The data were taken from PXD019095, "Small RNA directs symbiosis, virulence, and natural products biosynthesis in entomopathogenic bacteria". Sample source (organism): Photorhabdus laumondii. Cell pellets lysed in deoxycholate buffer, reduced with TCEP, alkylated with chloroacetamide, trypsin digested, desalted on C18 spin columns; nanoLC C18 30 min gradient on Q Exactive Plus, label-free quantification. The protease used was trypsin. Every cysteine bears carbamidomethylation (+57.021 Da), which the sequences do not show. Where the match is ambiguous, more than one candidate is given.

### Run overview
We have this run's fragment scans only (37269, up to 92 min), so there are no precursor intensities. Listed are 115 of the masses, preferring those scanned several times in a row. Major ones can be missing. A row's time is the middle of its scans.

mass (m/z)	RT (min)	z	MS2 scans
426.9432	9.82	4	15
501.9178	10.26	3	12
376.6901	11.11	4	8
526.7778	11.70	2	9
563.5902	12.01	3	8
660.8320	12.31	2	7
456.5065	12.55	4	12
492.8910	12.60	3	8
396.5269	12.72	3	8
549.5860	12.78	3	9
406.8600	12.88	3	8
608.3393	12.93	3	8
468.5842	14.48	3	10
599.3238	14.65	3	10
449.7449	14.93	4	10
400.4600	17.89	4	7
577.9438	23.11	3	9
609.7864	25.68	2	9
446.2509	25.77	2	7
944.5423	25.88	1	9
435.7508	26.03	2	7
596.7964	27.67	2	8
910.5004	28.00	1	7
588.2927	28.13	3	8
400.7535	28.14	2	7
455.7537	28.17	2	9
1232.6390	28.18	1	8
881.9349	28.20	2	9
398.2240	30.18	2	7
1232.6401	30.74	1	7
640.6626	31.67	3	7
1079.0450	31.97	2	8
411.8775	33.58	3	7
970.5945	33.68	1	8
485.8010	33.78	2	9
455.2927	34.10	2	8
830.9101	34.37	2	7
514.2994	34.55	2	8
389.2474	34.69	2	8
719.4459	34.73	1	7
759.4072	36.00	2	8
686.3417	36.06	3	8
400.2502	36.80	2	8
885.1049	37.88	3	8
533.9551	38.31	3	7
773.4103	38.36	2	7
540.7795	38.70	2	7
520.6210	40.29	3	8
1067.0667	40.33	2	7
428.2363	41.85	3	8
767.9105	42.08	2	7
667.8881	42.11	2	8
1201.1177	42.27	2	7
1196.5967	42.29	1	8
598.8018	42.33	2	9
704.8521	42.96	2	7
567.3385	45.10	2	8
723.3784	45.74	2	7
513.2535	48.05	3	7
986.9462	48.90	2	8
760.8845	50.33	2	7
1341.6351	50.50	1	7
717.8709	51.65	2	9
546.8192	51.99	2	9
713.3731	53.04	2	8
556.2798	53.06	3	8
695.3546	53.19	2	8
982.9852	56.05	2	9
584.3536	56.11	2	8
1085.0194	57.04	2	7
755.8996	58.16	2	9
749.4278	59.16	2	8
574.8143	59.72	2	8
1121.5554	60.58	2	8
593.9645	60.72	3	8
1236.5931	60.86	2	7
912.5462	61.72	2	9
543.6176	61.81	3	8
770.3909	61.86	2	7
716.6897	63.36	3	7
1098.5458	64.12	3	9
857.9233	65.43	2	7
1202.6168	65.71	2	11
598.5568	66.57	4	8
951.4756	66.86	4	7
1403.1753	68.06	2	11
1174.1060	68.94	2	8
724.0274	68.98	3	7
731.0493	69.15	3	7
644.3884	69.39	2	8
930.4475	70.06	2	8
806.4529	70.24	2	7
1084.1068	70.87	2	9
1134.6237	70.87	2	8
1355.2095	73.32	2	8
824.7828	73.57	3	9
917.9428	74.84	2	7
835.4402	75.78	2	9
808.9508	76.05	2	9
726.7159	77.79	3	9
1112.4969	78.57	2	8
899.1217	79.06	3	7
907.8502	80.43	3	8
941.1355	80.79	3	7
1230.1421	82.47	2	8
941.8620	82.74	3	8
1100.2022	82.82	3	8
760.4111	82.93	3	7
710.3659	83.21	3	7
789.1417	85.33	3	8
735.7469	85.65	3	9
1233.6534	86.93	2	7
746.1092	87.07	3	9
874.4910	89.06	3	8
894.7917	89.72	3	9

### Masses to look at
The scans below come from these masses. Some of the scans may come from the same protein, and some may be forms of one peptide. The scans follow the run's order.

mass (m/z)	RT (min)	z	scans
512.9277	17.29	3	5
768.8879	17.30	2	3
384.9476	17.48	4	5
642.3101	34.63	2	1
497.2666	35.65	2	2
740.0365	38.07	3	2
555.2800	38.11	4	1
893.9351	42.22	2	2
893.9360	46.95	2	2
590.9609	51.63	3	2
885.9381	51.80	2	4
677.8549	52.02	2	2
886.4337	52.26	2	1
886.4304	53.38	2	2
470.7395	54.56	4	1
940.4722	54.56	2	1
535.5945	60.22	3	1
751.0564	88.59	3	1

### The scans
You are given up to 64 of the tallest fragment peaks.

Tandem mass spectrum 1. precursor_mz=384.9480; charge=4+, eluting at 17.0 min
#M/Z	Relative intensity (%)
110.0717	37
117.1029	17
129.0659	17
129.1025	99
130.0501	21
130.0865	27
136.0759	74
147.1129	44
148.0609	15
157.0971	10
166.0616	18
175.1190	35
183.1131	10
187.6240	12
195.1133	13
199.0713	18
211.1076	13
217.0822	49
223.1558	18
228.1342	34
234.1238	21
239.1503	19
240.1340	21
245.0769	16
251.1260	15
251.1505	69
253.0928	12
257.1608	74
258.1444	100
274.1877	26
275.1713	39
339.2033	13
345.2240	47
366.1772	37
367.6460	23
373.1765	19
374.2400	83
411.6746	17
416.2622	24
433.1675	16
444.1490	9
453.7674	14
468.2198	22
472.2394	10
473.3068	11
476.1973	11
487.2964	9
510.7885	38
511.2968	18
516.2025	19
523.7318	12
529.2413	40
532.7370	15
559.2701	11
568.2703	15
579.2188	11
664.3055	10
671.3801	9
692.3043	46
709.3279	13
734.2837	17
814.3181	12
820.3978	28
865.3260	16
Ion assignments:
y1	147.1129
y2	275.1713
y3	374.2400
y3++	187.6240
y4	473.3068
b2	251.1505
b3	366.1772
b4	529.2413
b5	692.3043
b6	820.3978
b7++	468.2198
b8++	532.7370
y1-H2O	129.1025
y1-NH3	130.0865
y2-H2O	257.1608
y2-NH3	258.1444
b8-H2O++	523.7318
a2	223.1558
a5	664.3055
internal-DE-CO	217.0822
internal-VQ	228.1342
internal-DE	245.0769
internal-HD	253.0928
internal-KDE	373.1765
internal-KDEV	472.2394
internal-HDYY	579.2188
immonium H	110.0717
immonium Y	136.0759
Top candidate: LHDYYKDEVVQK
Reliability: 0.99

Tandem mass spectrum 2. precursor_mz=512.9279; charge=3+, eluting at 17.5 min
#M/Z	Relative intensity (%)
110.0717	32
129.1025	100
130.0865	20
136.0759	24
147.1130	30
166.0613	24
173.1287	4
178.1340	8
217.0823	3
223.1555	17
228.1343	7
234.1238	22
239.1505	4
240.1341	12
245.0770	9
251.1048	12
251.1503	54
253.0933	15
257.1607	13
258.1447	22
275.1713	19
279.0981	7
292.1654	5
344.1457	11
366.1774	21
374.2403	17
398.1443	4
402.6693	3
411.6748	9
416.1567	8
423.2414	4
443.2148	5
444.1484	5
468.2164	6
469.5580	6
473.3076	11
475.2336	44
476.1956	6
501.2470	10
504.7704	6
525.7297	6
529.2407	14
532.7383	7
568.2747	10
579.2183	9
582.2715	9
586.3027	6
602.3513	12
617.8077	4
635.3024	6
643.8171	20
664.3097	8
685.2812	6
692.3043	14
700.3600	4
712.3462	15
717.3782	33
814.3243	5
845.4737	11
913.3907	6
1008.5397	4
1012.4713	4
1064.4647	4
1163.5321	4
The same neutral mass as scan 1, in a different charge state and at about the same time. Shared peaks include that scan's b4, b5, b7++, b8++, y1, y2, y3 and y4.
Ion assignments:
y1	147.1130
y2	275.1713
y3	374.2403
y4	473.3076
y5	602.3513
y6	717.3782
y7	845.4737
y7++	423.2414
y8	1008.5397
y8++	504.7704
y9++	586.3027
y10++	643.8171
y11++	712.3462
y11+++	475.2336
b2	251.1503
b3	366.1774
b4	529.2407
b5	692.3043
b7++	468.2164
b8	1064.4647
b8++	532.7383
b9	1163.5321
b9++	582.2715
y1-H2O	129.1025
y1-NH3	130.0865
y2-H2O	257.1607
y2-NH3	258.1447
y10-NH3++	635.3024
a2	223.1555
a4	501.2470
a5	664.3097
internal-DE-CO	217.0823
internal-VQ	228.1343
internal-DE	245.0770
internal-DY-CO	251.1048
internal-HD	253.0933
internal-DY	279.0981
internal-YK	292.1654
internal-DEV	344.1457
internal-HDY	416.1567
internal-DEVV	443.2148
internal-HDYY	579.2183
immonium H	110.0717
immonium Y	136.0759
Top candidate: LHDYYKDEVVQK
Reliability: 0.99

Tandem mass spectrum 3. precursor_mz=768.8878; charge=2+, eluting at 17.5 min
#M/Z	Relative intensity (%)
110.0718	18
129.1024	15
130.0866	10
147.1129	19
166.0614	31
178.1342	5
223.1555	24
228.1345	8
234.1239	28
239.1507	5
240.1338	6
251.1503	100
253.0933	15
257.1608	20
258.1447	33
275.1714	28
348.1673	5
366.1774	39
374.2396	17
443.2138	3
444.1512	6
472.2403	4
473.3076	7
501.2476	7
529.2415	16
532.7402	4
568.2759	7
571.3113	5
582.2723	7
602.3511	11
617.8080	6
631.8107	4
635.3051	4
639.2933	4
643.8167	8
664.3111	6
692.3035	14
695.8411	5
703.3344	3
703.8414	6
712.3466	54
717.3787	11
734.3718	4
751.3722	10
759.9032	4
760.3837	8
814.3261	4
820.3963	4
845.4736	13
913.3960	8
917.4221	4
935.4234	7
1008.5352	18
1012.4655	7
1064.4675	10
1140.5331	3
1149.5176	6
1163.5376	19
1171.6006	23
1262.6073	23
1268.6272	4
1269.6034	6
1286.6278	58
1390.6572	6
The same neutral mass as scan 2, in a different charge state and at about the same time. Shared peaks include that scan's y3, y4, y5, y6, y7, y8, y10++ and y11++.
Ion assignments:
y1	147.1129
y2	275.1714
y3	374.2396
y4	473.3076
y5	602.3511
y6	717.3787
y7	845.4736
y8	1008.5352
y9	1171.6006
y10	1286.6278
y10++	643.8167
y11++	712.3466
b2	251.1503
b3	366.1774
b4	529.2415
b5	692.3035
b6	820.3963
b7	935.4234
b8	1064.4675
b8++	532.7402
b9	1163.5376
b9++	582.2723
b10	1262.6073
b10++	631.8107
b11	1390.6572
b11++	695.8411
y1-H2O	129.1024
y1-NH3	130.0866
y2-H2O	257.1608
y2-NH3	258.1447
y10-H2O	1268.6272
y10-NH3	1269.6034
y10-NH3++	635.3051
y11-H2O++	703.3344
b3-H2O	348.1673
b7-H2O	917.4221
a2	223.1555
a4	501.2476
a5	664.3111
internal-VQ	228.1345
internal-HD	253.0933
internal-DEVV	443.2138
internal-KDEV	472.2403
immonium H	110.0718
Top candidate: LHDYYKDEVVQK
Reliability: 0.99

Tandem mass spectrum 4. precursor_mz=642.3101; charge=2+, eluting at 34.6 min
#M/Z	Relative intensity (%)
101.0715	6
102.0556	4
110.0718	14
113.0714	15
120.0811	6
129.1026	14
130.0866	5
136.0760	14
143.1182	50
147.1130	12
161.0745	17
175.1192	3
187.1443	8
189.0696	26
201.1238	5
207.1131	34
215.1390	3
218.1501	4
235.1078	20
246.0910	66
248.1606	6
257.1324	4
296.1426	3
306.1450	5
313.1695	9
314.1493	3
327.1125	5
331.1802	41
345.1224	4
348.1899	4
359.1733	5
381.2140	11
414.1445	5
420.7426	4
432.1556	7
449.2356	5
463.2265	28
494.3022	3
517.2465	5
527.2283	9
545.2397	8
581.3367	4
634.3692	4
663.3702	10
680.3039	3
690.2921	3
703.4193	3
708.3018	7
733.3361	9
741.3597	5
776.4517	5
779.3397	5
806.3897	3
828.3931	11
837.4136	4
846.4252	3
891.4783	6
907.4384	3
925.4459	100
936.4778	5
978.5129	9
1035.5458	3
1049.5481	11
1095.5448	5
Ion assignments:
y1	147.1130
y2	218.1501
y3	381.2140
y4	494.3022
y6	741.3597
y7	828.3931
y8	925.4459
y8++	463.2265
y10	1095.5448
b2	189.0696
b3	246.0910
b4	359.1733
y1-H2O	129.1026
y1-NH3	130.0866
y2-NH3	201.1238
y8-H2O	907.4384
a2	161.0745
a4	331.1802
internal-YA-CO	207.1131
internal-YA	235.1078
internal-PSC-H2O	327.1125
internal-PSC	345.1224
internal-IYA	348.1899
internal-PSCS	432.1556
internal-PSCSI	545.2397
internal-PSCSIY	708.3018
immonium Y	136.0760
Top candidate: GMGIPSCSIYAK
Reliability: 0.99

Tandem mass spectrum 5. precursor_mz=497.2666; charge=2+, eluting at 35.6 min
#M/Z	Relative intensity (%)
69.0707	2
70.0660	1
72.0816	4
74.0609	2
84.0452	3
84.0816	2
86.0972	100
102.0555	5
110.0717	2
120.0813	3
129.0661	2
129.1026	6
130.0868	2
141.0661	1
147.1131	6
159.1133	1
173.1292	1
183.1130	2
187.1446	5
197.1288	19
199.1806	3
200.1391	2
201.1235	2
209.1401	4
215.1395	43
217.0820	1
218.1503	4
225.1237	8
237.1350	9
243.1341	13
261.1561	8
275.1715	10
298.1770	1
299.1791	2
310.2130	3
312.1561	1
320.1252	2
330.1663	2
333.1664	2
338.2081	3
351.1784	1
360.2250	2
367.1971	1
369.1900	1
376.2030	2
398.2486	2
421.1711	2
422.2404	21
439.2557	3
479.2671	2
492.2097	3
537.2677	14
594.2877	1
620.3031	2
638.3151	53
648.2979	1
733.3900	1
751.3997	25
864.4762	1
Ion assignments:
y1	147.1131
y2	218.1503
y3	275.1715
y4	422.2404
y5	537.2677
y6	638.3151
y7	751.3997
y7++	376.2030
y8	864.4762
b2	243.1341
y1-H2O	129.1026
y1-NH3	130.0868
y2-H2O	200.1391
y2-NH3	201.1235
y6-H2O	620.3031
y7-H2O	733.3900
y7-H2O++	367.1971
b2-H2O	225.1237
b3-H2O	338.2081
b4-H2O	439.2557
a1	102.0555
a2	215.1395
internal-GA	129.0661
internal-TD	217.0820
internal-ITD-H2O	312.1561
internal-DFG	320.1252
internal-ITD	330.1663
internal-TDFG	421.1711
immonium T	74.0609
immonium E-H2O	84.0452
immonium K-NH3	84.0816
immonium L/I	86.0972
immonium F	120.0813
Top candidate: ELITDFGAK
Reliability: 0.99

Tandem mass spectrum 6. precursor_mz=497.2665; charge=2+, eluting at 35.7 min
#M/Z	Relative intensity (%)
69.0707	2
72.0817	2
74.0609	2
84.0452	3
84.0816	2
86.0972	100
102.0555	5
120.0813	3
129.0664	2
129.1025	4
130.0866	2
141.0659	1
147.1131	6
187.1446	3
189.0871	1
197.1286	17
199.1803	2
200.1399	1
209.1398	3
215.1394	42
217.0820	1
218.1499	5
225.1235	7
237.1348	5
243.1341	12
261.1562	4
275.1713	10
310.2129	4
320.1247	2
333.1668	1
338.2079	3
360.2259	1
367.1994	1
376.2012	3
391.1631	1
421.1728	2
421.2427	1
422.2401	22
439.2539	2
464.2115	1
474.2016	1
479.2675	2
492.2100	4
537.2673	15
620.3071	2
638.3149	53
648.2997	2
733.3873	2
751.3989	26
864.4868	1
Same precursor as scan 5 and at about the same time. Shared peaks include that scan's y2, y3, y4, y5, y6, y7, y7++ and y8.
Ion assignments:
y1	147.1131
y2	218.1499
y3	275.1713
y4	422.2401
y5	537.2673
y6	638.3149
y7	751.3989
y7++	376.2012
y8	864.4868
b2	243.1341
y1-H2O	129.1025
y1-NH3	130.0866
y2-H2O	200.1399
y6-H2O	620.3071
y7-H2O	733.3873
y7-H2O++	367.1994
b2-H2O	225.1235
b3-H2O	338.2079
b4-H2O	439.2539
a1	102.0555
a2	215.1394
internal-GA	129.0664
internal-TD-CO	189.0871
internal-TD	217.0820
internal-DFG	320.1247
internal-DFGA	391.1631
internal-TDFG	421.1728
immonium T	74.0609
immonium E-H2O	84.0452
immonium K-NH3	84.0816
immonium L/I	86.0972
immonium F	120.0813
Top candidate: ELITDFGAK
Reliability: 0.99

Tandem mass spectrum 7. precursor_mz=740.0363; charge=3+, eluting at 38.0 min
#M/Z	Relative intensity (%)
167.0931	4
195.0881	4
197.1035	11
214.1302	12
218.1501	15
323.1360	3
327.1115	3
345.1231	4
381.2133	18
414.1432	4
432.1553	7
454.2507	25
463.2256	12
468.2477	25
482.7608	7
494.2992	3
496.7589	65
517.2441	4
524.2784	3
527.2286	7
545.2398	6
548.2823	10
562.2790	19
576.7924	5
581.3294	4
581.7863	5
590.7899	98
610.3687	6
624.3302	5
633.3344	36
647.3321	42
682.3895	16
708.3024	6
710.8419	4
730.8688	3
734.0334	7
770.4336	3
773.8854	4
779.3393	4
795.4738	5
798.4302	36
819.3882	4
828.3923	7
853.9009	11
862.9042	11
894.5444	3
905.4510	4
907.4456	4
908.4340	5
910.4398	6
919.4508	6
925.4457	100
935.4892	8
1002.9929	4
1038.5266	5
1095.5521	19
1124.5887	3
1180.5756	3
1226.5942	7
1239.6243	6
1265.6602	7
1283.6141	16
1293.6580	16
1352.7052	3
Relative to scan 4, the neutral mass is about 934.48 Da heavier. Recurring here: that scan's y2, y3, y4, y7, y8, y8++ and y10. Shifted by that mass: scan 4's b3 to 1180.5756 (b12 here), b4 to 1293.6580 (b13 here).
Ion assignments:
y2	218.1501
y3	381.2133
y4	494.2992
y5	581.3294
y7	828.3923
y8	925.4457
y8++	463.2256
y9	1038.5266
y10	1095.5521
y10++	548.2823
y11	1226.5942
y12	1283.6141
y13++	710.8419
y19++	1002.9929
b2	214.1302
b6	610.3687
b8	798.4302
b9	935.4892
b9++	468.2477
b10++	496.7589
b11++	562.2790
b12	1180.5756
b12++	590.7899
b13	1293.6580
b13++	647.3321
b16++	819.3882
b17++	862.9042
b18++	919.4508
b2-NH3	197.1035
b12-H2O++	581.7863
b17-H2O++	853.9009
b18-H2O++	910.4398
a8	770.4336
a13	1265.6602
parent-H2O+++	734.0334
internal-GH-CO	167.0931
internal-GH	195.0881
internal-PSC-H2O	327.1115
internal-PSC	345.1231
internal-PSCS	432.1553
internal-PSCSI	545.2398
internal-PSCSIY	708.3024
Top candidate: GRPISVMGHGMGIPSCSIYAK
Reliability: 0.99

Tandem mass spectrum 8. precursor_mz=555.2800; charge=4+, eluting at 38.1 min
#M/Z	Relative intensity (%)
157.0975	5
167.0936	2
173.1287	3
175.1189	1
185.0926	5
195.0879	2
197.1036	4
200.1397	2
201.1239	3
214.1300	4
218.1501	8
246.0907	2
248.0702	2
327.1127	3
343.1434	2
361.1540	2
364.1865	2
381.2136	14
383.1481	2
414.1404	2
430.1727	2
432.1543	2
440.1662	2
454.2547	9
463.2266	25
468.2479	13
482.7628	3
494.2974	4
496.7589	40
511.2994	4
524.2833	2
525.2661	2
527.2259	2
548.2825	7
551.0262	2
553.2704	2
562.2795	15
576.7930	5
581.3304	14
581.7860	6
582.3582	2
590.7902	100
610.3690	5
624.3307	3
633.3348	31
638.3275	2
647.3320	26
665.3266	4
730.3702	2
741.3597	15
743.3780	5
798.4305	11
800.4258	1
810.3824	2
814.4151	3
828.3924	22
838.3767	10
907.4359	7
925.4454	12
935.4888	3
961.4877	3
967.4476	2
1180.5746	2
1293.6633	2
Same neutral mass as scan 7, in a different charge state and at about the same time. Shared peaks include that scan's y2, y3, y4, y5, y7, y8, y8++ and y10++.
Ion assignments:
y2	218.1501
y3	381.2136
y4	494.2974
y5	581.3304
y6	741.3597
y7	828.3924
y8	925.4454
y8++	463.2266
y10++	548.2825
b2	214.1300
b5	511.2994
b6	610.3690
b8	798.4305
b9	935.4888
b9++	468.2479
b10++	496.7589
b11++	562.2795
b12	1180.5746
b12++	590.7902
b13	1293.6633
b13++	647.3320
y2-H2O	200.1397
y2-NH3	201.1239
y3-NH3	364.1865
y7-H2O	810.3824
y8-H2O	907.4359
b2-NH3	197.1036
b11-H2O++	553.2704
b12-H2O++	581.7860
b13-H2O++	638.3275
b15-H2O++	730.3702
parent-NH3++++	551.0262
internal-PS-CO	157.0975
internal-GH-CO	167.0936
internal-PS	185.0926
internal-GH	195.0879
internal-GMG	246.0907
internal-SC	248.0702
internal-CSI-H2O	343.1434
internal-CSI	361.1540
internal-MGHG	383.1481
internal-PSCS	432.1543
Top candidate: GRPISVMGHGMGIPSCSIYAK
Reliability: 0.99

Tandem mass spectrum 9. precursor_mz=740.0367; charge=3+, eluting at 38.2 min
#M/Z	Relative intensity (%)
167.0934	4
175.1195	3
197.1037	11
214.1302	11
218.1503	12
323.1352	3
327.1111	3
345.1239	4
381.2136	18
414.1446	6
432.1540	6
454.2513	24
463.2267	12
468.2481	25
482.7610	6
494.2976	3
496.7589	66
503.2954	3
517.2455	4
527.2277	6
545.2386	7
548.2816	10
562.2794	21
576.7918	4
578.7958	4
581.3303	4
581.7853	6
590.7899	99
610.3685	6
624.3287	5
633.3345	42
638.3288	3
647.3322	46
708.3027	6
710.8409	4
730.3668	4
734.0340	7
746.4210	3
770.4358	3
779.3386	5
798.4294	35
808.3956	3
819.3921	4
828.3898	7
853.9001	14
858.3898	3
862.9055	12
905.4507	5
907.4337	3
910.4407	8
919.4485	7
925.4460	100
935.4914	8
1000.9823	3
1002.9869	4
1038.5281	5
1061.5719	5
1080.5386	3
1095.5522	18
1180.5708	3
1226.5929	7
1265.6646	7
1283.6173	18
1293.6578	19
Same precursor as scan 7 and at about the same time. Shared peaks include that scan's y8++, y9, y10, y10++, y11, y12, y13++ and y19++.
Ion assignments:
y2	218.1503
y3	381.2136
y4	494.2976
y5	581.3303
y7	828.3898
y8	925.4460
y8++	463.2267
y9	1038.5281
y10	1095.5522
y10++	548.2816
y11	1226.5929
y12	1283.6173
y13++	710.8409
y19++	1002.9869
b2	214.1302
b6	610.3685
b8	798.4294
b9	935.4914
b9++	468.2481
b10++	496.7589
b11++	562.2794
b12	1180.5708
b12++	590.7899
b13	1293.6578
b13++	647.3322
b16++	819.3921
b17++	862.9055
b18++	919.4485
b19++	1000.9823
y8-H2O	907.4337
b2-NH3	197.1037
b12-H2O++	581.7853
b13-H2O++	638.3288
b15-H2O++	730.3668
b17-H2O++	853.9001
b18-H2O++	910.4407
a8	770.4358
a13	1265.6646
parent-H2O+++	734.0340
internal-PSC-H2O	327.1111
internal-PSC	345.1239
internal-PSCS	432.1540
internal-PSCSI	545.2386
internal-PSCSIY	708.3027
Top candidate: GRPISVMGHGMGIPSCSIYAK
Reliability: 0.99

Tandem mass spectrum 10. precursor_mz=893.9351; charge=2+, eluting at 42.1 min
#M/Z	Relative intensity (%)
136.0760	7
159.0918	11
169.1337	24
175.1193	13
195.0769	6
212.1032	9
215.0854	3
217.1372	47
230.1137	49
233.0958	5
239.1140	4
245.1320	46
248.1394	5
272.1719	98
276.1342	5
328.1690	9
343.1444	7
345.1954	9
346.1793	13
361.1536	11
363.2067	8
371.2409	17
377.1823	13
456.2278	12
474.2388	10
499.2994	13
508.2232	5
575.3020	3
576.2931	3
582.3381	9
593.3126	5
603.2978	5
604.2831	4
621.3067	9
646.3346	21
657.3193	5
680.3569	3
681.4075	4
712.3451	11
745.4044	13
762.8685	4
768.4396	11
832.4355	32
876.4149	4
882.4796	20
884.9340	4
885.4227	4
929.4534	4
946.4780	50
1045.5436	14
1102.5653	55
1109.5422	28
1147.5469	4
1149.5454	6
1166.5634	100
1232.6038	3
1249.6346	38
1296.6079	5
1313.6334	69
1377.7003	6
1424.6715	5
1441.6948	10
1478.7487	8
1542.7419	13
Ion assignments:
y1	175.1193
y2	272.1719
y3	371.2409
y4	499.2994
y5	646.3346
y6	745.4044
y7	832.4355
y8	946.4780
y9	1109.5422
y10	1166.5634
y11	1313.6334
y11++	657.3193
y12	1441.6948
y13	1542.7419
b2	245.1320
b3	346.1793
b4	474.2388
b5	621.3067
y5-CH4SO	582.3381
y6-CH4SO	681.4075
y7-CH4SO	768.4396
y8-CH4SO	882.4796
y8-NH3	929.4534
y9-CH4SO	1045.5436
y10-CH4SO	1102.5653
y10-NH3	1149.5454
y11-CH4SO	1249.6346
y11-NH3	1296.6079
y12-CH4SO	1377.7003
y12-NH3	1424.6715
y12-H2O++	712.3451
y13-CH4SO	1478.7487
y13-H2O++	762.8685
b3-H2O	328.1690
b4-H2O	456.2278
b5-H2O	603.2978
b5-NH3	604.2831
a2	217.1372
a5	593.3126
parent-H2O++	884.9340
parent-NH3++	885.4227
internal-TQ-H2O	212.1032
internal-MT-H2O	215.0854
internal-TQ	230.1137
internal-MT	233.0958
internal-QF-CO	248.1394
internal-QF	276.1342
internal-MTQ-H2O	343.1444
internal-MTQ	361.1536
internal-TQF	377.1823
internal-MTQF	508.2232
immonium Y	136.0760
Top candidate: LMTQFGYNSVM[Oxidation]QVPR
Reliability: 0.99

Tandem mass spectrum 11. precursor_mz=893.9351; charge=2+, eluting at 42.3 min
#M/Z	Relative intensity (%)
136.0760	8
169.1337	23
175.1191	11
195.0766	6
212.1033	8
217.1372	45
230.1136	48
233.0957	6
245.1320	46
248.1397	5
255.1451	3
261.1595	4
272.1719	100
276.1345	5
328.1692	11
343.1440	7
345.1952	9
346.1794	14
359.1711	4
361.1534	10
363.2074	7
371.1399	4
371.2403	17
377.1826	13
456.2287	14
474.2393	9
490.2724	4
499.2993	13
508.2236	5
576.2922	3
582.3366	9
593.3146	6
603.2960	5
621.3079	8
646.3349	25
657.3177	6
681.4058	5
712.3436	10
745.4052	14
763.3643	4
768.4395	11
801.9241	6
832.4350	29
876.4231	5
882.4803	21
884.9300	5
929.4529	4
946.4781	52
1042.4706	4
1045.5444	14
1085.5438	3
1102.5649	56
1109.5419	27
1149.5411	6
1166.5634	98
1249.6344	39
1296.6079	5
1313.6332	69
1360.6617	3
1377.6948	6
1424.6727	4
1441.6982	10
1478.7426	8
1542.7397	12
Same precursor as scan 10 and at about the same time. Recurring here: scan 10's y7, y8, y9, y10, y11, y11++, y12 and y13.
Ion assignments:
y1	175.1191
y2	272.1719
y3	371.2403
y4	499.2993
y5	646.3349
y6	745.4052
y7	832.4350
y8	946.4781
y9	1109.5419
y10	1166.5634
y11	1313.6332
y11++	657.3177
y12	1441.6982
y13	1542.7397
b2	245.1320
b3	346.1794
b4	474.2393
b5	621.3079
b9	1042.4706
y2-NH3	255.1451
y5-CH4SO	582.3366
y6-CH4SO	681.4058
y7-CH4SO	768.4395
y8-CH4SO	882.4803
y8-NH3	929.4529
y9-CH4SO	1045.5444
y10-CH4SO	1102.5649
y10-NH3	1149.5411
y11-CH4SO	1249.6344
y11-NH3	1296.6079
y12-CH4SO	1377.6948
y12-NH3	1424.6727
y12-H2O++	712.3436
y13-CH4SO	1478.7426
y13-NH3++	763.3643
b3-H2O	328.1692
b4-H2O	456.2287
b5-H2O	603.2960
a2	217.1372
a5	593.3146
parent-H2O++	884.9300
internal-TQ-H2O	212.1033
internal-TQ	230.1136
internal-MT	233.0957
internal-QF-CO	248.1397
internal-QF	276.1345
internal-MTQ-H2O	343.1440
internal-TQF-H2O	359.1711
internal-MTQ	361.1534
internal-TQF	377.1826
internal-MTQF	508.2236
immonium Y	136.0760
Top candidate: LMTQFGYNSVM[Oxidation]QVPR
Reliability: 0.99

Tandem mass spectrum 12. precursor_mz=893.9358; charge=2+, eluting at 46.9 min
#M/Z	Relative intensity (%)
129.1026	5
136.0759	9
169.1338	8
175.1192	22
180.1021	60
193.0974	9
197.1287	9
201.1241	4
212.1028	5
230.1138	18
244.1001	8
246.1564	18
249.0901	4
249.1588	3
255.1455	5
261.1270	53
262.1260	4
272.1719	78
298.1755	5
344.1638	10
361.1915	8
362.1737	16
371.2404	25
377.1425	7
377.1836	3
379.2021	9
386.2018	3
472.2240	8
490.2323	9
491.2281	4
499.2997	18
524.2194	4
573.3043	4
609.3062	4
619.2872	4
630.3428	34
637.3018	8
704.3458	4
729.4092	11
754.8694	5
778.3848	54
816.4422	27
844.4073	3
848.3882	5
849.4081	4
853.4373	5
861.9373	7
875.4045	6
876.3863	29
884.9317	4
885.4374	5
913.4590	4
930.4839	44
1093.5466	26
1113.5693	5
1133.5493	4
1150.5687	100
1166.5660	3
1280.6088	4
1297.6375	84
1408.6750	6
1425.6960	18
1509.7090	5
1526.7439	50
The same precursor as scan 10, but 5 min later. A modification may sit on another residue here, which would move the fragments between the two sites. The peaks in common include that scan's y1, y2, y3 and y4.
Ion assignments:
y1	175.1192
y2	272.1719
y3	371.2404
y4	499.2997
y5	630.3428
y6	729.4092
y7	816.4422
y8	930.4839
y9	1093.5466
y10	1150.5687
y11	1297.6375
y12	1425.6960
y13	1526.7439
b2	261.1270
b3	362.1737
b4	490.2323
b5	637.3018
y2-NH3	255.1455
y8-NH3	913.4590
y10-NH3	1133.5493
y11-NH3	1280.6088
y12-NH3	1408.6750
y12-H2O++	704.3458
y13-NH3	1509.7090
y13-H2O++	754.8694
b2-CH4SO	197.1287
b3-CH4SO	298.1755
b3-H2O	344.1638
b4-H2O	472.2240
b5-CH4SO	573.3043
b5-H2O	619.2872
a5	609.3062
parent-CH4SO++	861.9373
parent-H2O++	884.9317
internal-TQ-H2O	212.1028
internal-TQ	230.1138
internal-M[Oxidation]T	249.0901
internal-TQF	377.1836
internal-M[Oxidation]TQF	524.2194
immonium Y	136.0759
b2 iso1	262.1260
b4 iso1	491.2281
parent-H2O++ iso1	885.4374
Top candidate: LM[Oxidation]TQFGYNSVMQVPR
Reliability: 0.99

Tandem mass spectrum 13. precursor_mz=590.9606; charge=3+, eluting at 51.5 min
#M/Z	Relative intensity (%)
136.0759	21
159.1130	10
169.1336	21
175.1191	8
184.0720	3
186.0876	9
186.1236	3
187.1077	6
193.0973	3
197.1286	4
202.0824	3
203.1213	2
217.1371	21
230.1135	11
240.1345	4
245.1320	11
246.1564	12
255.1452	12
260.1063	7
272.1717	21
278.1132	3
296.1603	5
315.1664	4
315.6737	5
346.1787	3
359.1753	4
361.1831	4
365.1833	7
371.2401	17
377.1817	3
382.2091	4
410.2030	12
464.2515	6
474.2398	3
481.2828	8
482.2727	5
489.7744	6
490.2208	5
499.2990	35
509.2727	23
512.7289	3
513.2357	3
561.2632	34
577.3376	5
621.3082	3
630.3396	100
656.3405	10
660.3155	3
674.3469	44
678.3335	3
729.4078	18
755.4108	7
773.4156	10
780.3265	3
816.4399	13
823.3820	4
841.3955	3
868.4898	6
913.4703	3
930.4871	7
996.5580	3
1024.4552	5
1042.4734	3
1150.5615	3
Relative to scan 10, the neutral mass is about 16.00 Da lighter. Shared peaks include scan 10's b2, b3, b4, b5, y1, y2, y3 and y4. Moved by the same mass: scan 10's y5 to 630.3396, y6 to 729.4078, y7 to 816.4399, y8 to 930.4871, y10 to 1150.5615.
Ion assignments:
y1	175.1191
y2	272.1717
y3	371.2401
y3++	186.1236
y4	499.2990
y5	630.3396
y5++	315.6737
y6	729.4078
y7	816.4399
y8	930.4871
y10	1150.5615
b2	245.1320
b3	346.1787
b4	474.2398
b5	621.3082
b6	678.3335
b7	841.3955
b9	1042.4734
y2-NH3	255.1452
y4-H2O	481.2828
y4-NH3	482.2727
b6-H2O	660.3155
b7-H2O	823.3820
b9-H2O	1024.4552
a2	217.1371
internal-SV-CO	159.1130
internal-VP-CO	169.1336
internal-NS-H2O	184.0720
internal-SV	187.1077
internal-VP	197.1286
internal-NS	202.0824
internal-TQ	230.1135
internal-MQ	260.1063
internal-YN	278.1132
internal-VMQ	359.1753
internal-TQF	377.1817
immonium Y	136.0759
Top candidate: LMTQFGYNSVMQVPR
Reliability: 0.99

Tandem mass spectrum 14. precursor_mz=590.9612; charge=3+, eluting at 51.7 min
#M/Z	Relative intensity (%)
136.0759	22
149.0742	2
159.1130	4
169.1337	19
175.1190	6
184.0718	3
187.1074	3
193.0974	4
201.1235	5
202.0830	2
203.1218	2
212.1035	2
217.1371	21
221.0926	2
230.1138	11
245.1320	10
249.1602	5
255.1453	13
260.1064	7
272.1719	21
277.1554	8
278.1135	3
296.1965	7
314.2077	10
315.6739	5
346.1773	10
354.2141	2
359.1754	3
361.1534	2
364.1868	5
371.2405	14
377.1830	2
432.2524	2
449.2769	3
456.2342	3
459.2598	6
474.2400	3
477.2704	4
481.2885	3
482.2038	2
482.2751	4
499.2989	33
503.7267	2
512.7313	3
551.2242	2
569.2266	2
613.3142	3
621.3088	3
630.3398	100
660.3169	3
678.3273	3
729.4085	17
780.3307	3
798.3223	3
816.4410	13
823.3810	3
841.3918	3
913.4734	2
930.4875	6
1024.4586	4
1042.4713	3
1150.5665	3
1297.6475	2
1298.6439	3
Same precursor as scan 13 and at about the same time. Recurring here: scan 13's y3, y4, y5, y5++, y6, y7, y8 and y10.
Ion assignments:
y1	175.1190
y2	272.1719
y3	371.2405
y4	499.2989
y5	630.3398
y5++	315.6739
y6	729.4085
y7	816.4410
y8	930.4875
y10	1150.5665
y11	1297.6475
b2	245.1320
b3	346.1773
b4	474.2400
b5	621.3088
b6	678.3273
b7	841.3918
b9	1042.4713
y2-NH3	255.1453
y3-NH3	354.2141
y4-H2O	481.2885
y4-NH3	482.2751
y5-NH3	613.3142
b6-H2O	660.3169
b7-H2O	823.3810
b9-H2O	1024.4586
a2	217.1371
internal-SV-CO	159.1130
internal-NS-H2O	184.0718
internal-SV	187.1074
internal-GY-CO	193.0974
internal-NS	202.0830
internal-TQ-H2O	212.1035
internal-GY	221.0926
internal-TQ	230.1138
internal-MQ	260.1064
internal-YN	278.1135
internal-VMQ	359.1754
internal-MTQ	361.1534
internal-TQF	377.1830
internal-MQVP	456.2342
internal-FGYN	482.2038
immonium Y	136.0759
y11 iso1	1298.6439
Top candidate: LMTQFGYNSVMQVPR
Reliability: 0.99

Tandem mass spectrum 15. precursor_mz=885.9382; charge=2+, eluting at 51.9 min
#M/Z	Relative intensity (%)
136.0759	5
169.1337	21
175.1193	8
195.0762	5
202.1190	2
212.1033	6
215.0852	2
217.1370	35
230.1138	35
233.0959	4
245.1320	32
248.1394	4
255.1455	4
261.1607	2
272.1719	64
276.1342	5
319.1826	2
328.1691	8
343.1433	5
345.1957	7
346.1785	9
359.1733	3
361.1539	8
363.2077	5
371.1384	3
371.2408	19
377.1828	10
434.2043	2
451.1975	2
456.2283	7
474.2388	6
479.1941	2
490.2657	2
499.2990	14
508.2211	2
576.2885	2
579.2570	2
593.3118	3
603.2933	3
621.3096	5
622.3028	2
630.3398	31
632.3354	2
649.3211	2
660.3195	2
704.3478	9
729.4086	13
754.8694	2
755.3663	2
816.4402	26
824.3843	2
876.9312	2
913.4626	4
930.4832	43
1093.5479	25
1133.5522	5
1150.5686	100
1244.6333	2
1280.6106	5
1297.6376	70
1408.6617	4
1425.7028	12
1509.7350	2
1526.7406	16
The same neutral mass as scan 14, in a different charge state and at about the same time. Shared peaks include scan 14's y3, y4, y5, y6, y7, y8, y10 and y11.
Ion assignments:
y1	175.1193
y2	272.1719
y3	371.2408
y4	499.2990
y5	630.3398
y6	729.4086
y7	816.4402
y8	930.4832
y9	1093.5479
y10	1150.5686
y11	1297.6376
y11++	649.3211
y12	1425.7028
y13	1526.7406
b2	245.1320
b3	346.1785
b4	474.2388
b5	621.3096
y2-NH3	255.1455
y8-NH3	913.4626
y10-NH3	1133.5522
y11-NH3	1280.6106
y12-NH3	1408.6617
y12-H2O++	704.3478
y13-H2O++	754.8694
y13-NH3++	755.3663
b3-H2O	328.1691
b4-H2O	456.2283
b5-H2O	603.2933
b6-H2O	660.3195
a2	217.1370
a5	593.3118
parent-H2O++	876.9312
internal-TQ-CO	202.1190
internal-TQ-H2O	212.1033
internal-MT-H2O	215.0852
internal-TQ	230.1138
internal-MT	233.0959
internal-QF-CO	248.1394
internal-QF	276.1342
internal-MTQ-H2O	343.1433
internal-VMQ	359.1733
internal-MTQ	361.1539
internal-TQF	377.1828
internal-TQFG	434.2043
internal-MTQF	508.2211
immonium Y	136.0759
b5 iso1	622.3028
Top candidate: LMTQFGYNSVMQVPR
Reliability: 0.99

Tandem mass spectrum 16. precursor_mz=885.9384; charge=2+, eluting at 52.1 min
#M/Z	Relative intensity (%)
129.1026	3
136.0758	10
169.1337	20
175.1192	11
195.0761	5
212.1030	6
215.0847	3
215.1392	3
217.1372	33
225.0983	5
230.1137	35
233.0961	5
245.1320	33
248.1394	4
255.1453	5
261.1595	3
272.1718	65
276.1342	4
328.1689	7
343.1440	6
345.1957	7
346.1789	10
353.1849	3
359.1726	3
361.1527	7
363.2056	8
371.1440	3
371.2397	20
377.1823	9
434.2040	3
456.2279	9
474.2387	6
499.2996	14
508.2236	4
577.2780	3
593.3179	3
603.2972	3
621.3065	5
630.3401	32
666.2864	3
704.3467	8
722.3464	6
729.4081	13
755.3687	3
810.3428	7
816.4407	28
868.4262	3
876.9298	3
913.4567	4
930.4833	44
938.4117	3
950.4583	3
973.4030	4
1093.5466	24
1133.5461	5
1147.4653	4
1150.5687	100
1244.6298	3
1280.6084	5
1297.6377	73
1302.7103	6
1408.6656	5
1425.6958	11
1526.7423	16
The same precursor as scan 15 and at about the same time. Shared peaks include scan 15's y6, y7, y8, y9, y10, y11, y12 and y13.
Ion assignments:
y1	175.1192
y2	272.1718
y3	371.2397
y4	499.2996
y5	630.3401
y6	729.4081
y7	816.4407
y8	930.4833
y9	1093.5466
y10	1150.5687
y11	1297.6377
y12	1425.6958
y13	1526.7423
b2	245.1320
b3	346.1789
b4	474.2387
b5	621.3065
y2-NH3	255.1453
y8-NH3	913.4567
y10-NH3	1133.5461
y11-NH3	1280.6084
y12-NH3	1408.6656
y12-H2O++	704.3467
y13-NH3++	755.3687
b3-H2O	328.1689
b4-H2O	456.2279
b5-H2O	603.2972
b8-NH3	938.4117
a2	217.1372
a5	593.3179
parent-H2O++	876.9298
internal-TQ-H2O	212.1030
internal-MT-H2O	215.0847
internal-TQ	230.1137
internal-MT	233.0961
internal-QF-CO	248.1394
internal-QF	276.1342
internal-MTQ-H2O	343.1440
internal-VMQ	359.1726
internal-MTQ	361.1527
internal-TQF	377.1823
internal-TQFG	434.2040
internal-MTQF	508.2236
immonium Y	136.0758
Top candidate: LMTQFGYNSVMQVPR
Reliability: 0.99

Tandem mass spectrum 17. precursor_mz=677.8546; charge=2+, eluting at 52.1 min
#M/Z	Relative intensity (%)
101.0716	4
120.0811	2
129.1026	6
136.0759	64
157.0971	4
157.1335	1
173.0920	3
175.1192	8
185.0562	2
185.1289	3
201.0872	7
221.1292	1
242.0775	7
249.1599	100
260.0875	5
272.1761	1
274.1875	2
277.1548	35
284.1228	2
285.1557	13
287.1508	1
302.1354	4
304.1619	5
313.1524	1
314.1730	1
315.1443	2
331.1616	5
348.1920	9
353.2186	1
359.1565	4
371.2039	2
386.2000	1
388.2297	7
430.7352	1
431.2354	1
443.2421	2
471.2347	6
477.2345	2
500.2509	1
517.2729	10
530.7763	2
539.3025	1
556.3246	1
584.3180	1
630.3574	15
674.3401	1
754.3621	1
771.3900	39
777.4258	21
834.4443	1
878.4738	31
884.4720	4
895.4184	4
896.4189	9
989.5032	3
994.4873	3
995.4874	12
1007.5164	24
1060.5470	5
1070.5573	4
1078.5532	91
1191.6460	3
Ion assignments:
y1	175.1192
y2	274.1875
y3	388.2297
y4	517.2729
y5	630.3574
y6	777.4258
y7	878.4738
y8	1007.5164
y9	1078.5532
y10	1191.6460
b2	277.1548
b3	348.1920
b4	477.2345
y3-NH3	371.2039
y4-NH3	500.2509
y7-H2O++	430.7352
y8-H2O	989.5032
y9-H2O	1060.5470
y9-H2O++	530.7763
a2	249.1599
internal-IA-CO	157.1335
internal-AE-CO	173.0920
internal-IA	185.1289
internal-AE	201.0872
internal-AET-H2O	284.1228
internal-AET	302.1354
internal-IAE	314.1730
immonium F	120.0811
immonium Y	136.0759
Top candidate: YIAETFLENVR
Reliability: 0.99
Probable co-eluting peptide: GVQWIPGWGQAR [z=2] - b2 157.0971, b3 285.1557, y4 431.2354, b4 471.2347, b5 584.3180, y6 674.3401, y7 771.3900, y8 884.4720, y9 1070.5573

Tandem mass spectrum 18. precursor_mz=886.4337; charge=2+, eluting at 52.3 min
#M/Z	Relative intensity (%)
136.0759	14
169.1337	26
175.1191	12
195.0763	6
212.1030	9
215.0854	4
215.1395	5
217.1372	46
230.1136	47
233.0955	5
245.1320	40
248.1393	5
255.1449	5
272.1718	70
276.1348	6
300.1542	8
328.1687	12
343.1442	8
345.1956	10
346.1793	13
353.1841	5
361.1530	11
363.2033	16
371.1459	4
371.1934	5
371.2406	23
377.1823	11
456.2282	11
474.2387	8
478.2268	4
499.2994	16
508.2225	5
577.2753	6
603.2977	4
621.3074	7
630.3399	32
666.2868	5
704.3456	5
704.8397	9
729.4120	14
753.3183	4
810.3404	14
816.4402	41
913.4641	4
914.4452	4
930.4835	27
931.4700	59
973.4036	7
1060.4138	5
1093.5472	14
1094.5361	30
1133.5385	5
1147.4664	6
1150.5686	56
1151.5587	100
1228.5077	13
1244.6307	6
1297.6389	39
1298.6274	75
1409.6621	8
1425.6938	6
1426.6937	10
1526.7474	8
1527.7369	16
Relative to scan 16, the neutral mass is about 0.99 Da heavier. Recurring here: scan 16's b5, y1, y2, y3, y4, y5, y6 and y7. Shifted by that mass: scan 16's y8 to 931.4700, y9 to 1094.5361, y10 to 1151.5587, y11 to 1298.6274, y13 to 1527.7369.
Ion assignments:
y1	175.1191
y2	272.1718
y3	371.2406
y4	499.2994
y5	630.3399
y6	729.4120
y7	816.4402
y8	931.4700
y9	1094.5361
y10	1151.5587
y11	1298.6274
y13	1527.7369
b2	245.1320
b3	346.1793
b4	474.2387
b5	621.3074
y2-NH3	255.1449
y8-H2O	913.4641
y8-NH3	914.4452
y10-H2O	1133.5385
y12-NH3	1409.6621
y12-H2O++	704.8397
b3-H2O	328.1687
b4-H2O	456.2282
b5-H2O	603.2977
a2	217.1372
internal-TQ-H2O	212.1030
internal-MT-H2O	215.0854
internal-TQ	230.1136
internal-MT	233.0955
internal-QF-CO	248.1393
internal-QF	276.1348
internal-MTQ-H2O	343.1442
internal-MTQ	361.1530
internal-TQF	377.1823
internal-MTQF	508.2225
immonium Y	136.0759
Top candidate: LMTQFGYN[Deamidated]SVMQVPR
Reliability: 0.95

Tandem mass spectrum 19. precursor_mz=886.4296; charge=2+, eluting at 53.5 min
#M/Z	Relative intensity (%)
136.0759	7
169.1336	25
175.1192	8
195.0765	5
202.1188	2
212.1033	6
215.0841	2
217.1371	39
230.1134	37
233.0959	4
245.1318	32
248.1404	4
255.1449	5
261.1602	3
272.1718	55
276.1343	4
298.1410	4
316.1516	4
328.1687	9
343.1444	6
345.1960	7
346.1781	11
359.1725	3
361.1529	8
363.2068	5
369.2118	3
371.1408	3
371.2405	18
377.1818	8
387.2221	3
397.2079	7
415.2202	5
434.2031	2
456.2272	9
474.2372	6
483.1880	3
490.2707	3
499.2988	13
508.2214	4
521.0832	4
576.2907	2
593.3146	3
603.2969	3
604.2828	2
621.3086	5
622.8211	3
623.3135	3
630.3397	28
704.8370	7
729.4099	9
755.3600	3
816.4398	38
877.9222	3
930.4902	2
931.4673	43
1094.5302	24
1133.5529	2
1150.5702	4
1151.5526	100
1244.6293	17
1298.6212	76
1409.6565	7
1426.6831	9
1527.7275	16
The same precursor as scan 18. The peaks in common include scan 18's y5, y6, y7, y8, y9, y10, y11 and y13.
Ion assignments:
y1	175.1192
y2	272.1718
y3	371.2405
y4	499.2988
y5	630.3397
y6	729.4099
y7	816.4398
y8	931.4673
y9	1094.5302
y10	1151.5526
y11	1298.6212
y12	1426.6831
y13	1527.7275
b2	245.1318
b3	346.1781
b4	474.2372
b5	621.3086
y2-NH3	255.1449
y12-NH3	1409.6565
y12-H2O++	704.8370
y13-H2O++	755.3600
b3-H2O	328.1687
b4-H2O	456.2272
b5-H2O	603.2969
b5-NH3	604.2828
a2	217.1371
a5	593.3146
parent-NH3++	877.9222
internal-TQ-CO	202.1188
internal-TQ-H2O	212.1033
internal-MT-H2O	215.0841
internal-TQ	230.1134
internal-MT	233.0959
internal-QF-CO	248.1404
internal-QF	276.1343
internal-MTQ-H2O	343.1444
internal-VMQ	359.1725
internal-MTQ	361.1529
internal-TQF	377.1818
internal-TQFG	434.2031
internal-FGYN[Deamidated]	483.1880
internal-MTQF	508.2214
immonium Y	136.0759
Top candidate: LMTQFGYN[Deamidated]SVMQVPR
Reliability: 0.99

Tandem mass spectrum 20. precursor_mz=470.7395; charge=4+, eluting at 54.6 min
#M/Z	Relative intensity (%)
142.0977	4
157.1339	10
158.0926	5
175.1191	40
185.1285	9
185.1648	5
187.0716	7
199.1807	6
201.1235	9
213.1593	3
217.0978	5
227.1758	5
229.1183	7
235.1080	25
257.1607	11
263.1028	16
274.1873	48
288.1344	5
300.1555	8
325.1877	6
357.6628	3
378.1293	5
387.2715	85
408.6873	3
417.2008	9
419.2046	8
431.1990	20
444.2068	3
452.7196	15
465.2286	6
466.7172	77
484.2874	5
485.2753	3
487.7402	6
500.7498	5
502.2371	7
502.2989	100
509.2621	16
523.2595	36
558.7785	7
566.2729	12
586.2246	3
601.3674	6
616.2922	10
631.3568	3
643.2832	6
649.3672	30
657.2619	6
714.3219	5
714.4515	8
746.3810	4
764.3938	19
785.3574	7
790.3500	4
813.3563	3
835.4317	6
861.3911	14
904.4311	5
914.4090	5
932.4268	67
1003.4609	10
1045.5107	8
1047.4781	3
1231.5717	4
Ion assignments:
y1	175.1191
y2	274.1873
y3	387.2715
y4	502.2989
y5	649.3672
y5++	325.1877
y6	764.3938
y7	835.4317
b5	643.2832
b6	790.3500
b7	861.3911
b7++	431.1990
b8	932.4268
b8++	466.7172
b9	1045.5107
b9++	523.2595
b10++	558.7785
b11	1231.5717
b11++	616.2922
y1-NH3	158.0926
y2-NH3	257.1607
y4-H2O	484.2874
y4-NH3	485.2753
y5-H2O	631.3568
y6-H2O	746.3810
b8-H2O	914.4090
a8	904.4311
internal-AI-CO	157.1339
internal-AI	185.1285
internal-LV-CO	185.1648
internal-AD	187.0716
internal-DL-CO	201.1235
internal-LV	213.1593
internal-DL	229.1183
internal-DF-CO	235.1080
internal-DF	263.1028
internal-IAD	300.1555
internal-DFD	378.1293
Top candidate: FKDHDFAAIADFDLVR
Reliability: 0.99

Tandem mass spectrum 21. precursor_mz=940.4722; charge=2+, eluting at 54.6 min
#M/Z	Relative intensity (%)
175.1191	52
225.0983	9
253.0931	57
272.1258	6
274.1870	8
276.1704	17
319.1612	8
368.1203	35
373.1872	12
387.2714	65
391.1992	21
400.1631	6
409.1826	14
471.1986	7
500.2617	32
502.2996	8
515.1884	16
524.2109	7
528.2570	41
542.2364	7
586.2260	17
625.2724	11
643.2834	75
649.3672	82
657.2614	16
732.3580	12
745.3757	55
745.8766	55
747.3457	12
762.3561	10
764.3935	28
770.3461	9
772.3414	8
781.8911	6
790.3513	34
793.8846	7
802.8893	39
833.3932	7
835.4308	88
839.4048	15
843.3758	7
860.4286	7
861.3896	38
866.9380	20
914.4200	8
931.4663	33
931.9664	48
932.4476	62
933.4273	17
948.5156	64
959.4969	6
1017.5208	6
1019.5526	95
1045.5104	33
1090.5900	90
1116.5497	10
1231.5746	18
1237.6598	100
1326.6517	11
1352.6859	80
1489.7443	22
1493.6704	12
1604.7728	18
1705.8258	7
The same neutral mass as scan 20, in a different charge state and at about the same time. The peaks in common include that scan's b11, y1, y2, y3, y4, y5, y6 and y7.
Ion assignments:
y1	175.1191
y2	274.1870
y3	387.2714
y4	502.2996
y5	649.3672
y6	764.3935
y7	835.4308
y8	948.5156
y9	1019.5526
y10	1090.5900
y11	1237.6598
y12	1352.6859
y13	1489.7443
y13++	745.3757
y14	1604.7728
y14++	802.8893
y15++	866.9380
b2	276.1704
b3	391.1992
b4	528.2570
b5	643.2834
b6	790.3513
b7	861.3896
b9	1045.5104
b10	1116.5497
b11	1231.5746
b13	1493.6704
b13++	747.3457
b15	1705.8258
y14-H2O++	793.8846
b3-H2O	373.1872
b5-H2O	625.2724
b6-H2O	772.3414
b7-H2O	843.3758
b8-H2O	914.4200
a4	500.2617
a6	762.3561
a7	833.3932
a9	1017.5208
parent-H2O++	931.4663
parent-NH3++	931.9664
internal-DH-CO	225.0983
internal-DH	253.0931
internal-DHD	368.1203
internal-HDF	400.1631
internal-HDFA	471.1986
internal-DHDF	515.1884
y13++ iso1	745.8766
Top candidate: FKDHDFAAIADFDLVR
Reliability: 0.99

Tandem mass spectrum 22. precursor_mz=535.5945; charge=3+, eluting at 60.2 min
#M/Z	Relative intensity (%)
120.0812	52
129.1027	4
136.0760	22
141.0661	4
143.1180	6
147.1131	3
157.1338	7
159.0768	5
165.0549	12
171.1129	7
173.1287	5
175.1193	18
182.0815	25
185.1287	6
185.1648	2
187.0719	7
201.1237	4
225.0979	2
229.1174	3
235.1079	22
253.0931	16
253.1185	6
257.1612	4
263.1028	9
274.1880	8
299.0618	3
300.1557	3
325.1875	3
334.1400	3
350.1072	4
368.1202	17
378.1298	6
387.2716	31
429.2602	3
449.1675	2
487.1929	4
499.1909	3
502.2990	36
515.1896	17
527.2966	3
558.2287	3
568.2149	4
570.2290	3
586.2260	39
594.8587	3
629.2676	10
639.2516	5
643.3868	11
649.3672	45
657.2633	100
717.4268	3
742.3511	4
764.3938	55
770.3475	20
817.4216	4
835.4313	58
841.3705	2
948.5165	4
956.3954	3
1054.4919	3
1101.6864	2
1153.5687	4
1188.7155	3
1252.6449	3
Against scan 20, this peptide measures about 275.17 Da lighter. Shared peaks include that scan's y1, y2, y3, y4, y5, y5++, y6 and y7. Shifted by that mass: scan 20's b5 to 368.1202 (b3 here), b6 to 515.1896 (b4 here), b7 to 586.2260 (b5 here), b8 to 657.2633 (b6 here), b9 to 770.3475 (b7 here).
Ion assignments:
y1	175.1193
y2	274.1880
y3	387.2716
y4	502.2990
y5	649.3672
y5++	325.1875
y6	764.3938
y7	835.4313
y8	948.5165
b2	253.0931
b3	368.1202
b4	515.1896
b5	586.2260
b6	657.2633
b7	770.3475
y2-NH3	257.1612
y7-H2O	817.4216
b3-H2O	350.1072
b5-H2O	568.2149
b6-H2O	639.2516
a2	225.0979
a4	487.1929
a5	558.2287
a6	629.2676
a7	742.3511
internal-AI-CO	157.1338
internal-AD-CO	159.0768
internal-AI	185.1287
internal-AD	187.0719
internal-DL-CO	201.1237
internal-DL	229.1174
internal-DF-CO	235.1079
internal-DF	263.1028
internal-IAD	300.1557
internal-DFA	334.1400
internal-DFD	378.1298
internal-ADFD	449.1675
immonium F	120.0812
Top candidate: DHDFAAIADFDLVR
Reliability: 0.99

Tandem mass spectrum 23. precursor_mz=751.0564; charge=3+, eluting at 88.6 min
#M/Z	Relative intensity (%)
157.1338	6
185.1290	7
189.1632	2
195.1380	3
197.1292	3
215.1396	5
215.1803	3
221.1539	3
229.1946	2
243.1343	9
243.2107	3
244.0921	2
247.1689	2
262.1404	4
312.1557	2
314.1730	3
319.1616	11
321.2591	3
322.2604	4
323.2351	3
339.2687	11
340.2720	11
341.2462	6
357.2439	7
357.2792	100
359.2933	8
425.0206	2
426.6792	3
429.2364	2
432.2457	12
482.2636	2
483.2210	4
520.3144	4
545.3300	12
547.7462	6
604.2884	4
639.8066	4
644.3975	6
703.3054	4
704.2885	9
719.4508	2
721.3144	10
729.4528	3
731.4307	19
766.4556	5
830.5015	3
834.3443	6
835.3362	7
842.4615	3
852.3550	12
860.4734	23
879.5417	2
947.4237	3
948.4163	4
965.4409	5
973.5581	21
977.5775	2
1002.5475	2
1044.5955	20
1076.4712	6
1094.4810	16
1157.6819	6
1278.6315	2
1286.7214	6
Ion assignments:
y2	262.1404
y3	319.1616
y4	432.2457
y5	545.3300
y6	644.3975
y7	731.4307
y8	860.4734
y9	973.5581
y10	1044.5955
y11	1157.6819
y12	1286.7214
b6	721.3144
b7	852.3550
b8	965.4409
b9	1094.4810
y8-H2O	842.4615
b6-H2O	703.3054
b6-NH3	704.2885
b7-H2O	834.3443
b7-NH3	835.3362
b8-H2O	947.4237
b8-NH3	948.4163
b9-H2O	1076.4712
internal-IA-CO	157.1338
internal-IA	185.1290
internal-IE-CO	215.1396
internal-IE	243.1343
internal-NE	244.0921
internal-EIA	314.1730
internal-LESV	429.2364
Top candidate: QTTFNEMIEIALESVLLGDK
Reliability: 0.99

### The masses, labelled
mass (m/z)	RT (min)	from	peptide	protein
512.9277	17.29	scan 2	LHDYYKDEVVQK	rplE
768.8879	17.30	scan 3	LHDYYKDEVVQK	rplE
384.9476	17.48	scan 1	LHDYYKDEVVQK	rplE
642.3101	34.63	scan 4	GMGIPSCSIYAK	deoD
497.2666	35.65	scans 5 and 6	ELITDFGAK	deoD
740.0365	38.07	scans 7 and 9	GRPISVMGHGMGIPSCSIYAK	deoD
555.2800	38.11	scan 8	GRPISVMGHGMGIPSCSIYAK	deoD
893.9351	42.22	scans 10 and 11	LMTQFGYNSVM[Oxidation]QVPR	rplE
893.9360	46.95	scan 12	LM[Oxidation]TQFGYNSVMQVPR	rplE
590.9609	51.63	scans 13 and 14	LMTQFGYNSVMQVPR	rplE
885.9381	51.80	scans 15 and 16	LMTQFGYNSVMQVPR	rplE
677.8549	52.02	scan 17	YIAETFLENVR	deoD
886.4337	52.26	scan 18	LMTQFGYN[Deamidated]SVMQVPR	rplE
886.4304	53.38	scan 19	LMTQFGYN[Deamidated]SVMQVPR	rplE
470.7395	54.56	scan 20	FKDHDFAAIADFDLVR	deoD
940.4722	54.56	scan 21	FKDHDFAAIADFDLVR	deoD
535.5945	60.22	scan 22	DHDFAAIADFDLVR	deoD
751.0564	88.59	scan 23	QTTFNEMIEIALESVLLGDK	deoD

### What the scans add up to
- Scans 1, 2, 3, 10, 11, 12, 13, 14, 15, 16, 18 and 19: 2 peptides of Large ribosomal subunit protein uL5 (rplE, Q7MYG3). These scans cover residues 4-30 of its 179 residues.
- Scans 4, 5, 6, 7, 8, 9, 17, 20, 21, 22 and 23: 7 peptides of Purine nucleoside phosphorylase DeoD-type (deoD, Q7N930). These scans cover residues 28-38, 55-84, 121-136 and 219-238 of its 238 residues.